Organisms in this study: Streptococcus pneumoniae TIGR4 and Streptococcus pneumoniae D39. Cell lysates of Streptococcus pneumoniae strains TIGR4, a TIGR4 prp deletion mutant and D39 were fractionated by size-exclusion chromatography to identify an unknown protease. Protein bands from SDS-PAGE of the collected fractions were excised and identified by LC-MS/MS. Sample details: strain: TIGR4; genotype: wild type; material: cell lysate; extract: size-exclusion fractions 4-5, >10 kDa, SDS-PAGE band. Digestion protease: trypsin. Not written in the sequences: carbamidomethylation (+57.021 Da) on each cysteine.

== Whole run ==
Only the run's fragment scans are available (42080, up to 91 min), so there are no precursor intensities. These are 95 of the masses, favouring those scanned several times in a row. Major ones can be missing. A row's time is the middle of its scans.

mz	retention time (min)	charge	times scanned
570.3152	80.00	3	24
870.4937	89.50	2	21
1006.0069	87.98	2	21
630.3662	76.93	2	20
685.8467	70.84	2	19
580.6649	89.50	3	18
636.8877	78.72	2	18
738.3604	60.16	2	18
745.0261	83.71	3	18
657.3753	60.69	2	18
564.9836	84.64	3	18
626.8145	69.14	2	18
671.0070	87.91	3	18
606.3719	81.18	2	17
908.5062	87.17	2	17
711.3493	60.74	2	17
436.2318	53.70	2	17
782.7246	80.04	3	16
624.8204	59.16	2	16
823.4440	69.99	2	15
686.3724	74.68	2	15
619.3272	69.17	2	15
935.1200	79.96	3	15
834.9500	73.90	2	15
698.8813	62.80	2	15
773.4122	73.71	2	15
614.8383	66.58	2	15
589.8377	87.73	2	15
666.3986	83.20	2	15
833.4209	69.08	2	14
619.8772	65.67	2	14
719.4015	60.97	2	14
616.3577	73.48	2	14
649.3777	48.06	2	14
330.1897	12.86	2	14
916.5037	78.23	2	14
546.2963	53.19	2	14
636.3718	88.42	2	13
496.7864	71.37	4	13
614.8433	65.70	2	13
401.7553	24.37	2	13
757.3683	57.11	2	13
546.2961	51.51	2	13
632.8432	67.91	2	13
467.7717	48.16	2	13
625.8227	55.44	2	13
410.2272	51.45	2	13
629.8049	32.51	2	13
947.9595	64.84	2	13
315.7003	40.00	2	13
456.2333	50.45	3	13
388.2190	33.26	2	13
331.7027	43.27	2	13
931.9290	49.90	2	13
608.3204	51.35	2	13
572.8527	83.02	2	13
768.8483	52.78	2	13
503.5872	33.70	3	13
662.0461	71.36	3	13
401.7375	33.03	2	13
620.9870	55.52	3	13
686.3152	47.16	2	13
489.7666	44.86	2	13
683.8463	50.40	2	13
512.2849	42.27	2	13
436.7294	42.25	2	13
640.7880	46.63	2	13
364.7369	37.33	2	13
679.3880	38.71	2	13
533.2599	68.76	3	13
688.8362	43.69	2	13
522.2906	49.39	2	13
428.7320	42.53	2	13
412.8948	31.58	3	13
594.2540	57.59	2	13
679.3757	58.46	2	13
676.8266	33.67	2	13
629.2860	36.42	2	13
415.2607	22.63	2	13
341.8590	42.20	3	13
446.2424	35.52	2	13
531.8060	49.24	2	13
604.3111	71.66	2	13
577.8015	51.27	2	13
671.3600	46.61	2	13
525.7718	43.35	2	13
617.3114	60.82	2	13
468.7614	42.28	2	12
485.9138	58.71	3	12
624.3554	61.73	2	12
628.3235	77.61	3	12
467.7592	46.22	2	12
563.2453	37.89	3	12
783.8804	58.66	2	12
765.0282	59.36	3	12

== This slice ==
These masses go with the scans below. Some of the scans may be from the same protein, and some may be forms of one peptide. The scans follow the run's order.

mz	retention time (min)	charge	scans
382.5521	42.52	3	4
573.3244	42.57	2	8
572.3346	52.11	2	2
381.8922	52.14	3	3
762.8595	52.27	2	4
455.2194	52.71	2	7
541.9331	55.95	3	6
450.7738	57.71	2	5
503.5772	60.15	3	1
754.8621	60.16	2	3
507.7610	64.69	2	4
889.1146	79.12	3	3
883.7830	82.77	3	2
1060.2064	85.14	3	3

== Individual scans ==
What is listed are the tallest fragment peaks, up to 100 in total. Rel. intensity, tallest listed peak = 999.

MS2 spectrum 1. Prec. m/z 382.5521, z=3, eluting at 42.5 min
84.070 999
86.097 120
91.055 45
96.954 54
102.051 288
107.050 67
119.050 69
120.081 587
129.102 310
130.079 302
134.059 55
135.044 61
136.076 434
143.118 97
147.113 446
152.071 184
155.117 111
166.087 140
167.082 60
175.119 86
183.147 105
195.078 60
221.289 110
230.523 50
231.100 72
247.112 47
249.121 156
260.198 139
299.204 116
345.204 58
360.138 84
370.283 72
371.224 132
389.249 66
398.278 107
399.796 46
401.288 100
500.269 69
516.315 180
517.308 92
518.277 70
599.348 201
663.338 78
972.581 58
Interpreted peaks:
86.097  Imm-L/I
129.102  y1-H2O
147.113  y1
260.198  y2
299.204  b3
370.283  a4
371.224  y3-H2O
398.278  b4
500.269  b9²⁺
518.277  y4
Peptide matches:
  KVAVETEELK [99%]
Source protein: Cell division protein DivIVA (divIVA, Q8CWP9)

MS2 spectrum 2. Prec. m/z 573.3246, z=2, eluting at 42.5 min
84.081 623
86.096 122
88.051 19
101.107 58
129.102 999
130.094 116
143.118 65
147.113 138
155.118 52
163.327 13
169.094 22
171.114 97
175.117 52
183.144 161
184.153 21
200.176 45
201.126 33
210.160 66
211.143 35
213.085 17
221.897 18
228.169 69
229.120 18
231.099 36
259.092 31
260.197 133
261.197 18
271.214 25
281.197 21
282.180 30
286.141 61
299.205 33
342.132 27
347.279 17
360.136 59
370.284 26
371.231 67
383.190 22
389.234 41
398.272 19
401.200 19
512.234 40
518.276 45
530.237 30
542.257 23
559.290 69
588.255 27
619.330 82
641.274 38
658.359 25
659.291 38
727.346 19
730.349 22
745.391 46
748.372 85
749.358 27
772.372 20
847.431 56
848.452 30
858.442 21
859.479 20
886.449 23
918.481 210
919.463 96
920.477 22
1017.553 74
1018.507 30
The same neutral mass as scan 1, in a different charge state and at about the same time. Recurring here: that scan's b3, b4, y1, y2 and y4.
Interpreted peaks:
84.081  Imm-K-NH3
86.096  Imm-L/I
101.107  a1
129.102  y1-H2O
147.113  y1
200.176  a2
210.160  b2-H2O
211.143  b2-NH3
228.169  b2
260.197  y2
271.214  a3
281.197  b3-H2O
282.180  b3-NH3
299.205  b3
360.136  internal ETE
371.231  y3-H2O
389.234  y3
398.272  b4
401.200  internal AVET
518.276  y4
619.330  y5
730.349  y6-H2O
748.372  y6
847.431  y7
886.449  b8
918.481  y8
1017.553  y9
Peptide matches:
  KVAVETEELK [99%]
Source protein: Cell division protein DivIVA (divIVA, Q8CWP9)

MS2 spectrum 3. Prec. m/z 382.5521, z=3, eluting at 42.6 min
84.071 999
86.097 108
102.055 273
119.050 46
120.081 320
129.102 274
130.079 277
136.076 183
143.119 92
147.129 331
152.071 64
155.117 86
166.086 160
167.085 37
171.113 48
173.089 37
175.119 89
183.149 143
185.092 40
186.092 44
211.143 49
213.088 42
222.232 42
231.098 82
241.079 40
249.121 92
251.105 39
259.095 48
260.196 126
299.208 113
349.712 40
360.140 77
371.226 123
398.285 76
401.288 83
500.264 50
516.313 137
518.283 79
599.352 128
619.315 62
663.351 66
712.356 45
Same precursor as scan 1 and at about the same time. The peaks in common include scan 1's b3, b9²⁺, y2 and y4.
Interpreted peaks:
86.097  Imm-L/I
102.055  Imm-E
129.102  y1-H2O
211.143  b2-NH3
260.196  y2
299.208  b3
371.226  y3-H2O
500.264  b9²⁺
518.283  y4
Peptide matches:
  KVAVETEELK [90%]
Source protein: Cell division protein DivIVA (divIVA, Q8CWP9)

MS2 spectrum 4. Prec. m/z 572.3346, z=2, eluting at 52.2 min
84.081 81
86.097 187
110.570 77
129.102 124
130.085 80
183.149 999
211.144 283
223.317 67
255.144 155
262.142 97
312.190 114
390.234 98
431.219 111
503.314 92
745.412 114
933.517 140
Interpreted peaks:
84.081  Imm-K-NH3
86.097  Imm-L/I
129.102  y1-H2O
130.085  y1-NH3
183.149  a2
211.144  b2
262.142  y2
312.190  b3
390.234  y3
503.314  y4
933.517  y8
Peptide matches:
  PITSLEIKDK [99%]
Source protein: Cell division protein DivIVA (divIVA, Q8CWP9)

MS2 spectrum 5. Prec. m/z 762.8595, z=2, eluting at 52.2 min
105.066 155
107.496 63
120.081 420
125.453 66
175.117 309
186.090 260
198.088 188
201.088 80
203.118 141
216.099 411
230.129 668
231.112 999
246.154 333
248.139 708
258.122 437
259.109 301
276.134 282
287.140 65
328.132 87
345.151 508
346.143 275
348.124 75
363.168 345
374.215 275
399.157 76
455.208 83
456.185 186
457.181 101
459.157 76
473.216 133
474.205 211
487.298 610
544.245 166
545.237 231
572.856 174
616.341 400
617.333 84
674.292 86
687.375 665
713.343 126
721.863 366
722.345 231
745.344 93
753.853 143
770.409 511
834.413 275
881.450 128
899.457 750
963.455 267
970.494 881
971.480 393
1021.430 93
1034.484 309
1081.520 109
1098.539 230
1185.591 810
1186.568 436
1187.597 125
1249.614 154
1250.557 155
Interpreted peaks:
120.081  Imm-F
175.117  y1
198.088  internal SQ-H2O
201.088  internal AE
216.099  internal SQ
246.154  y2
248.139  a2
258.122  b2-H2O
259.109  b2-NH3
276.134  b2
345.151  b3-H2O
346.143  b3-NH3
348.124  internal AEM(ox)
363.168  b3
374.215  y3
473.216  b4-H2O
487.298  y4
544.245  b5-H2O
545.237  b5-NH3
616.341  y5
687.375  y6
753.853  prec-H2O²⁺
770.409  y7-CH4SO
834.413  y7
899.457  y8-CH4SO
963.455  y8
970.494  y9-CH4SO
1034.484  y9
1185.591  y11-CH4SO
Peptide matches:
  QFSQAEM(ox)AELQAR [99%]
Source protein: a variant or close relative of Cell division protein DivIVA (divIVA, Q8CWP9)

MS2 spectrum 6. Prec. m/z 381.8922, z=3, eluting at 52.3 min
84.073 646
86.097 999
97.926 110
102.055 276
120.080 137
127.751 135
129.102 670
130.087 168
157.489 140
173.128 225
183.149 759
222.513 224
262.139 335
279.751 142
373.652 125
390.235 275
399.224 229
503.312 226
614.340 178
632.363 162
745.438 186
Same neutral mass as scan 4, in a different charge state and at about the same time. The peaks in common include scan 4's y2, y3 and y4.
Interpreted peaks:
86.097  Imm-L/I
102.055  Imm-E
129.102  y1-H2O
130.087  y1-NH3
183.149  a2
262.139  y2
390.235  y3
399.224  b4
503.312  y4
614.340  y5-H2O
632.363  y5
745.438  y6
Peptide matches:
  PITSLEIKDK [99%]
Source protein: Cell division protein DivIVA (divIVA, Q8CWP9)

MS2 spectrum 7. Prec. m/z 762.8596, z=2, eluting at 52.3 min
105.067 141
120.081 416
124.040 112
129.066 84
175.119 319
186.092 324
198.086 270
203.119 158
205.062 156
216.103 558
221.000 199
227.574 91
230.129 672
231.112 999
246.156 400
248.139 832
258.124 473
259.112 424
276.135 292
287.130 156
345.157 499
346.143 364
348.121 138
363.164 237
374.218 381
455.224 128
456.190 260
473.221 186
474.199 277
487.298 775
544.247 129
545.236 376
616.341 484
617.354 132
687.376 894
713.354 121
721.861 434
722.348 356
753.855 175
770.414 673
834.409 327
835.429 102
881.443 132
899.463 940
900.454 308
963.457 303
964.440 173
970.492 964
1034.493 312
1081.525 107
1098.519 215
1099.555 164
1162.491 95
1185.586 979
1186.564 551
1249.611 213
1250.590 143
The same precursor as scan 5 and at about the same time. Shared peaks include that scan's y2, y3, y4, y5, y6, y7, y8 and y9.
Interpreted peaks:
120.081  Imm-F
175.119  y1
246.156  y2
248.139  a2
258.124  b2-H2O
276.135  b2
345.157  b3-H2O
346.143  b3-NH3
348.121  internal AEM(ox)
363.164  b3
374.218  y3
474.199  b4-NH3
487.298  y4
544.247  b5-H2O
545.236  b5-NH3
616.341  y5
687.376  y6
753.855  prec-H2O²⁺
770.414  y7-CH4SO
834.409  y7
899.463  y8-CH4SO
963.457  y8
970.492  y9-CH4SO
1034.493  y9
1185.586  y11-CH4SO
Peptide matches:
  QFSQAEM(ox)AELQAR [99%]
Source protein: a variant or close relative of Cell division protein DivIVA (divIVA, Q8CWP9)

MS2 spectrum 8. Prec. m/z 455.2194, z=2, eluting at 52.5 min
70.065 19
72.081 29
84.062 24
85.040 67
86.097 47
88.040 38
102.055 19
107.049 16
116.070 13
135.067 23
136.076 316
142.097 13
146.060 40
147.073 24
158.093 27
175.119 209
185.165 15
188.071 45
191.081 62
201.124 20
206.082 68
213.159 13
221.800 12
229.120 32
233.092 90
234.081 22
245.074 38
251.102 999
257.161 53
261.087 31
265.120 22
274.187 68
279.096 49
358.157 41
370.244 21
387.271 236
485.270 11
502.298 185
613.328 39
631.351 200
Interpreted peaks:
72.081  Imm-V
86.097  Imm-L/I
88.040  a1
102.055  Imm-E
136.076  Imm-Y
158.093  y1-NH3
175.119  y1
185.165  internal LV-CO
201.124  internal DL-CO
213.159  internal LV
229.120  internal DL
251.102  a2
257.161  y2-NH3
261.087  b2-H2O
274.187  y2
279.096  b2
370.244  y3-NH3
387.271  y3
485.270  y4-NH3
502.298  y4
613.328  y5-H2O
Peptide matches:
  DYEDLVR [99%]
Source protein: Cell division protein DivIVA (divIVA, Q8CWP9)

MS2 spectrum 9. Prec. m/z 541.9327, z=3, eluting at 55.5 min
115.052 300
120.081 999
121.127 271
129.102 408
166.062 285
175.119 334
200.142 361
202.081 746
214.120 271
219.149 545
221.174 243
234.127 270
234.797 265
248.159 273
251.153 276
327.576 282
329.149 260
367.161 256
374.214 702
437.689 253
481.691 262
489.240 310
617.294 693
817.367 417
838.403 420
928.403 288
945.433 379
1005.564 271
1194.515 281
Interpreted peaks:
175.119  y1
202.081  b2
374.214  y3
489.240  y4
617.294  y5
817.367  y7
928.403  y8-NH3
945.433  y8
Peptide matches:
  SNNIIHQAEQDAQR [99%]
Source protein: Cell division protein DivIVA (divIVA, Q8CWP9)

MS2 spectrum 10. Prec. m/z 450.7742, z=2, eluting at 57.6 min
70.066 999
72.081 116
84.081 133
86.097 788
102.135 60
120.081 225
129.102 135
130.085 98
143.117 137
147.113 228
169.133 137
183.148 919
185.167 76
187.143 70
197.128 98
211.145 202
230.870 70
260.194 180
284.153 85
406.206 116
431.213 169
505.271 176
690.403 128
Compared with scan 4, this peptide measures about 243.12 Da lighter. The peaks in common include that scan's b2. Moved by the same mass: scan 4's y3 to 147.113 (y1 here), y4 to 260.194 (y2 here), y8 to 690.403 (y6 here).
Interpreted peaks:
70.066  Imm-P
84.081  Imm-K-NH3
86.097  Imm-L/I
129.102  y1-H2O
130.085  y1-NH3
147.113  y1
183.148  a2
211.145  b2
260.194  y2
431.213  internal TSLE
690.403  y6
Peptide matches:
  PITSLEIK [90%]
Source protein: Cell division protein DivIVA (divIVA, Q8CWP9)

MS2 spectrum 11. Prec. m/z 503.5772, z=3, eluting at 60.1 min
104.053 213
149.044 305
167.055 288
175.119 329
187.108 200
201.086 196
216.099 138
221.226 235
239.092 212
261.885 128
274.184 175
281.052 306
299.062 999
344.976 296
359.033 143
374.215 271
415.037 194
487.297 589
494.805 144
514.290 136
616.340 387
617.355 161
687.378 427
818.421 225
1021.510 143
Compared with scan 5, the neutral mass is about 15.99 Da lighter. Shared peaks include that scan's y1, y3, y4, y5 and y6. Moved by the same mass: scan 5's y7 to 818.421.
Interpreted peaks:
104.053  Imm-M
175.119  y1
374.215  y3
487.297  y4
616.340  y5
687.378  y6
818.421  y7
Peptide matches:
  QFSQAEMAELQAR [99%]
Source protein: a variant or close relative of Cell division protein DivIVA (divIVA, Q8CWP9)

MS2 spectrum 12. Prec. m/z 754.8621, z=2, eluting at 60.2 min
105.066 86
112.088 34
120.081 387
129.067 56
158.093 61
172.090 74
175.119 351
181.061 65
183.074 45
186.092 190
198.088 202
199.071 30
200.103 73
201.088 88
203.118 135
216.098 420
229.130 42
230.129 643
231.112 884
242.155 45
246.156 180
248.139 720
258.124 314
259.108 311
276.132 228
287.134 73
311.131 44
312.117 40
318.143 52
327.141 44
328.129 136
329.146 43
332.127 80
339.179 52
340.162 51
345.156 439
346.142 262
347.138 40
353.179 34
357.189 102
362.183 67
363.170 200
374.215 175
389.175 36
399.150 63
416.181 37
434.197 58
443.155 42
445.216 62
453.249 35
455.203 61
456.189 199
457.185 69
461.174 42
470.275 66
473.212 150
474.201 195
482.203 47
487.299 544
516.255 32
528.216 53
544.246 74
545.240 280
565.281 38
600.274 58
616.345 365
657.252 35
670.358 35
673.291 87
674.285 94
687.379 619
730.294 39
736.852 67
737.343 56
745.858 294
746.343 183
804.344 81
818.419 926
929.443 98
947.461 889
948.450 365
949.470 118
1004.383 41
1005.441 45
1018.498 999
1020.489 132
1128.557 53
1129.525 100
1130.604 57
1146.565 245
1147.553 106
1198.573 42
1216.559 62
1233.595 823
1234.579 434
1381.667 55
The same neutral mass as scan 11, at another charge and at about the same time. Shared peaks include that scan's y1, y3, y4, y5, y6 and y7.
Interpreted peaks:
112.088  Imm-R-NH3
120.081  Imm-F
158.093  y1-NH3
175.119  y1
198.088  internal SQ-H2O
200.103  internal QA
201.088  internal AE
216.098  internal SQ
229.130  y2-NH3
246.156  y2
248.139  a2
258.124  b2-H2O
259.108  b2-NH3
276.132  b2
287.134  internal SQA
329.146  internal QAE
332.127  internal AEM
345.156  b3-H2O
346.142  b3-NH3
357.189  y3-NH3
363.170  b3
374.215  y3
416.181  internal SQAE
470.275  y4-NH3
473.212  b4-H2O
474.201  b4-NH3
487.299  y4
544.246  b5-H2O
545.240  b5-NH3
616.345  y5
670.358  y6-NH3
673.291  b6-H2O
674.285  b6-NH3
687.379  y6
745.858  prec-H2O²⁺
746.343  prec-NH3²⁺
818.419  y7
929.443  y8-H2O
947.461  y8
1018.498  y9
1128.557  y10-H2O
1129.525  y10-NH3
1146.565  y10
1216.559  y11-NH3
1233.595  y11
Peptide matches:
  QFSQAEMAELQAR [99%]
Source protein: a variant or close relative of Cell division protein DivIVA (divIVA, Q8CWP9)

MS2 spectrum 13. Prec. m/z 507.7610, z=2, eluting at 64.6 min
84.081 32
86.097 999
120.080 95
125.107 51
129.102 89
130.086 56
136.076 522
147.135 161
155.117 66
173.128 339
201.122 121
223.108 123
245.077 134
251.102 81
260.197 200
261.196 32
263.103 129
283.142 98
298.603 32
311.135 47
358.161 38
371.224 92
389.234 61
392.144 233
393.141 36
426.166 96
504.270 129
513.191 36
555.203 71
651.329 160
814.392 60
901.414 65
Interpreted peaks:
84.081  Imm-K-NH3
86.097  Imm-L/I
120.080  Imm-F
129.102  y1-H2O
130.086  y1-NH3
136.076  Imm-Y
173.128  a2
201.122  b2
223.108  internal SY-CO
245.077  internal DE
251.102  internal SY
260.197  y2
263.103  internal FD
283.142  internal YF-CO
311.135  internal YF
358.161  internal DEI
371.224  y3-H2O
389.234  y3
392.144  internal FDE
426.166  internal YFD
504.270  y4
513.191  internal SYFD
555.203  internal YFDE
651.329  y5
814.392  y6
901.414  y7
Peptide matches:
  LSYFDEIK [99%]
Source protein: Cell division protein DivIVA (divIVA, Q8CWP9)

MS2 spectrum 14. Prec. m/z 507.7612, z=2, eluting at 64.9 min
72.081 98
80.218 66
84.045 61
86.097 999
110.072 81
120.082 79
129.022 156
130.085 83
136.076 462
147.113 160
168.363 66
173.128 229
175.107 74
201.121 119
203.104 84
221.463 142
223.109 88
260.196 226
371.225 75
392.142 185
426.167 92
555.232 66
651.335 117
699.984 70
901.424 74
The same precursor as scan 13 and at about the same time. Recurring here: scan 13's b2, y2, y5 and y7.
Interpreted peaks:
84.045  Imm-E-H2O
86.097  Imm-L/I
120.082  Imm-F
130.085  y1-NH3
136.076  Imm-Y
147.113  y1
173.128  a2
201.121  b2
260.196  y2
371.225  y3-H2O
392.142  internal FDE
426.167  internal YFD
651.335  y5
901.424  y7
Peptide matches:
  LSYFDEIK [99%]
Source protein: Cell division protein DivIVA (divIVA, Q8CWP9)

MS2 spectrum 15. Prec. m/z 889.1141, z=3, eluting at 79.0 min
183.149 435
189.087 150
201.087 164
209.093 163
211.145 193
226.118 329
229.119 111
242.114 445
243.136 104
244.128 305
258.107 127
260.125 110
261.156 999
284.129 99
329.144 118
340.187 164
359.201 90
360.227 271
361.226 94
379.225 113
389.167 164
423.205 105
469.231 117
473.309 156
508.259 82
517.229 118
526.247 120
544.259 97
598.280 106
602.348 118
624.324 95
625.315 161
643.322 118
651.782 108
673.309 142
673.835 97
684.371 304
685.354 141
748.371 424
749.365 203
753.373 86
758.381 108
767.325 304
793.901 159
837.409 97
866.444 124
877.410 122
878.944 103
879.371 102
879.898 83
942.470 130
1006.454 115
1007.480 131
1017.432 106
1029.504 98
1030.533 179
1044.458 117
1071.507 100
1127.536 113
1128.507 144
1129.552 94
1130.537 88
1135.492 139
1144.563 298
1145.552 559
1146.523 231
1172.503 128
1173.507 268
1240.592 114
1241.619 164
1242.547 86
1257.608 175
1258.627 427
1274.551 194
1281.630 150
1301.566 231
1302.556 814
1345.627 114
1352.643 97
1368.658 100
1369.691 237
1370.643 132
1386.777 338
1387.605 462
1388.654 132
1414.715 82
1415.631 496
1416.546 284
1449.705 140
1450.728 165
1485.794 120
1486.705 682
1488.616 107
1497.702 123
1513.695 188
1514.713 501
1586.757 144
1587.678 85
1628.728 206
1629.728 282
Interpreted peaks:
229.119  b2
359.201  y3-CH4SO
423.205  y3
526.247  b5-H2O
544.259  b5
625.315  b6-H2O
643.322  b6
673.309  y11²⁺
684.371  y6-CH4SO
748.371  y6
877.410  y7
942.470  b9
1006.454  y8
1135.492  y9
1281.630  y11-CH4SO
1345.627  y11
1513.695  y13
Peptide matches:
  EVVSEVLGEPIPAPIEEEPIDM(ox)TR [90%]
Source protein: Cell division protein DivIVA (divIVA, Q8CWP9)

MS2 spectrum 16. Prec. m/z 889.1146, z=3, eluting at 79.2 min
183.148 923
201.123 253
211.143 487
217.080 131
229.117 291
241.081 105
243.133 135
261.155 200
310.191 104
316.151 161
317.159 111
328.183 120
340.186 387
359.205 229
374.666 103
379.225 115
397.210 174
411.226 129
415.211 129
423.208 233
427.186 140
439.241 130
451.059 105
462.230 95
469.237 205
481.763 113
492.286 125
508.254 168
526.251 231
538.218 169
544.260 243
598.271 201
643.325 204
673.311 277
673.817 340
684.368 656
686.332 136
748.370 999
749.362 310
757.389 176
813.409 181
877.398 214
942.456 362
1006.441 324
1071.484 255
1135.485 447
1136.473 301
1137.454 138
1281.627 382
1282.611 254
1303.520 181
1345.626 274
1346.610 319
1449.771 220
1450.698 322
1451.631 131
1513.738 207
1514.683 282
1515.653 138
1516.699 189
Same precursor as scan 15 and at about the same time. Recurring here: that scan's b9, y3, y6, y7, y8, y9, y11 and y11²⁺.
Interpreted peaks:
201.123  a2
229.117  b2
317.159  y5-H2O²⁺
328.183  b3
340.186  internal EPI
397.210  b4-H2O
415.211  b4
423.208  y3
526.251  b5-H2O
538.218  y4
544.260  b5
598.271  internal PIEEE
643.325  b6
673.311  y11²⁺
673.817  y11²⁺ M+1
748.370  y6
813.409  y7-CH4SO
877.398  y7
942.456  b9
1006.441  y8
1071.484  y9-CH4SO
1135.485  y9
1281.627  y11-CH4SO
1345.626  y11
1513.738  y13
Peptide matches:
  EVVSEVLGEPIPAPIEEEPIDM(ox)TR [99%]
Source protein: Cell division protein DivIVA (divIVA, Q8CWP9)

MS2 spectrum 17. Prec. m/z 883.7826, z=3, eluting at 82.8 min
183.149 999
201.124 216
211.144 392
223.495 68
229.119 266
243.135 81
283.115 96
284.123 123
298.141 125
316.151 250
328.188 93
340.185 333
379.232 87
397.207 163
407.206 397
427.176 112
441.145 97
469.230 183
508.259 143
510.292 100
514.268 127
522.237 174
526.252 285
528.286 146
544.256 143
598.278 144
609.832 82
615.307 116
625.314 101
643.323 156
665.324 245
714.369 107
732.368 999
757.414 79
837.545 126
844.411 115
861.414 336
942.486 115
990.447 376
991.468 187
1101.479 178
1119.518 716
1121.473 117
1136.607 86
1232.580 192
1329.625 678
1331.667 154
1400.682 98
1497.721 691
Against scan 15, this peptide measures about 15.99 Da lighter. Shared peaks include that scan's b2, b5, b6 and b9. Moved by the same mass: scan 15's y3 to 407.206, y6 to 732.368, y7 to 861.414, y8 to 990.447, y9 to 1119.518.
Interpreted peaks:
183.149  internal PI-CO
201.124  a2
211.144  internal PI
229.119  b2
243.135  internal IE
284.123  internal GEP
298.141  internal VSE-H2O
316.151  internal VSE
328.188  b3
340.185  internal EPI
379.232  internal PIPA
397.207  b4-H2O
407.206  y3
469.230  internal PIEE
522.237  y4
526.252  b5-H2O
544.256  b5
625.314  b6-H2O
643.323  b6
665.324  y11²⁺
714.369  y6-H2O
732.368  y6
861.414  y7
942.486  b9
990.447  y8
1101.479  y9-H2O
1119.518  y9
1232.580  y10
1329.625  y11
1400.682  y12
1497.721  y13
Peptide matches:
  EVVSEVLGEPIPAPIEEEPIDMTR [99%]
Source protein: Cell division protein DivIVA (divIVA, Q8CWP9)

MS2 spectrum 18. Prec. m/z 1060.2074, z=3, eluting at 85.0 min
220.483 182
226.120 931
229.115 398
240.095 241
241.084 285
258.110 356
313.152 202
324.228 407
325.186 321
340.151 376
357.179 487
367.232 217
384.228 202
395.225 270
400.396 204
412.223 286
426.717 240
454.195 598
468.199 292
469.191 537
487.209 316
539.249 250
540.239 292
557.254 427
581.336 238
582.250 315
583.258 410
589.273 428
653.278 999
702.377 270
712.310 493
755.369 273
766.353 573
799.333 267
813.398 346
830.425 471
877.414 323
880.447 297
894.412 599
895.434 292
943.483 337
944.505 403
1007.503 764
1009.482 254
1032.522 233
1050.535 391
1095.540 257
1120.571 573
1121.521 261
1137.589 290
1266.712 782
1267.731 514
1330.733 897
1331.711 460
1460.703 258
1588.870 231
Interpreted peaks:
226.120  internal PQ
240.095  b2-H2O
241.084  b2-NH3
258.110  b2
313.152  internal SPQ
324.228  internal PLL
325.186  internal PQV
340.151  b3-NH3
357.179  b3
412.223  internal VSPQ
469.191  b4-NH3
487.209  internal VEEE
539.249  b5-H2O
540.239  b5-NH3
557.254  b5
581.336  internal PTPVVS
653.278  y5
755.369  b7
766.353  y6
830.425  y7-CH4SO
894.412  y7
1007.503  y8
1032.522  b10-H2O
1050.535  b10
1120.571  y9
1137.589  b11
1330.733  y11
Peptide matches:
  QEVEAPTPVVSPQVEEEPLLIQLAQCM(ox)K [90%]
Source protein: a variant or close relative of Cell division protein DivIVA (divIVA, Q8CWP9)

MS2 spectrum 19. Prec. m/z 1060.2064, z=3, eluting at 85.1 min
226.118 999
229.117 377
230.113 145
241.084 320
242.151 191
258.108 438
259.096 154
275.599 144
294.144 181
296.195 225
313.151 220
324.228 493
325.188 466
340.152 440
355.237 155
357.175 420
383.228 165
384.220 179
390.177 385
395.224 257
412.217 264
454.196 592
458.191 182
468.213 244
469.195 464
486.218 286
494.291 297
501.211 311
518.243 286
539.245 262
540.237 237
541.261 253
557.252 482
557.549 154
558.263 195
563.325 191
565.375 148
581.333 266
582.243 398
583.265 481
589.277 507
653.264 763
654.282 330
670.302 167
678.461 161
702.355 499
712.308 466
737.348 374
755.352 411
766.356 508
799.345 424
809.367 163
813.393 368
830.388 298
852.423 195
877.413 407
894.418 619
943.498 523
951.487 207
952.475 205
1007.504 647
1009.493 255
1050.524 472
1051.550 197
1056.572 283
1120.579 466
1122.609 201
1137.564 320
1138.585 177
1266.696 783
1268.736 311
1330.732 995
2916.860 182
Same precursor as scan 18 and at about the same time. Recurring here: that scan's b7, b11, y5, y6, y7, y8, y9 and y11.
Interpreted peaks:
230.113  a2
241.084  b2-NH3
258.108  b2
294.144  y2
296.195  internal PVV
313.151  internal SPQ
324.228  internal PLL
325.188  internal PQV
340.152  b3-NH3
357.175  b3
383.228  internal PVVS
390.177  y3-CH4SO
412.217  internal VSPQ
468.213  b4-H2O
469.195  b4-NH3
486.218  b4
539.245  b5-H2O
540.237  b5-NH3
557.252  b5
582.243  y4
589.277  y5-CH4SO
653.264  y5
702.355  y6-CH4SO
712.308  internal PQVEEE
737.348  b7-H2O
755.352  b7
766.356  y6
852.423  b8
894.418  y7
943.498  y8-CH4SO
951.487  b9
1007.504  y8
1120.579  y9
1137.564  b11
1330.732  y11
Peptide matches:
  QEVEAPTPVVSPQVEEEPLLIQLAQCM(ox)K [99%]
Source protein: a variant or close relative of Cell division protein DivIVA (divIVA, Q8CWP9)

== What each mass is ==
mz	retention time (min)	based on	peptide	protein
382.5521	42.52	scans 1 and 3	KVAVETEELK	divIVA
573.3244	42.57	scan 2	KVAVETEELK	divIVA
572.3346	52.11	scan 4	PITSLEIKDK	divIVA
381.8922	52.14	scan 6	PITSLEIKDK	divIVA
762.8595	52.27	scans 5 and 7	QFSQAEM(ox)AELQAR	a variant or close relative of divIVA
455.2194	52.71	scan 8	DYEDLVR	divIVA
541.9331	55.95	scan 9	SNNIIHQAEQDAQR	divIVA
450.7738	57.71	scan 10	PITSLEIK	divIVA
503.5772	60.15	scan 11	QFSQAEMAELQAR	a variant or close relative of divIVA
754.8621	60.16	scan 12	QFSQAEMAELQAR	a variant or close relative of divIVA
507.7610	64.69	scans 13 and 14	LSYFDEIK	divIVA
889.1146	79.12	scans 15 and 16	EVVSEVLGEPIPAPIEEEPIDM(ox)TR	divIVA
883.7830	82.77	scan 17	EVVSEVLGEPIPAPIEEEPIDMTR	divIVA
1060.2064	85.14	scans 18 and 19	QEVEAPTPVVSPQVEEEPLLIQLAQCM(ox)K	a variant or close relative of divIVA

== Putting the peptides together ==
- Scans 1, 2, 3, 4, 5, 6, 7, 8, 9, 10, 11, 12, 13, 14, 15, 16, 17, 18 and 19: 9 peptides of Cell division protein DivIVA (divIVA, Q8CWP9) or of its close relatives.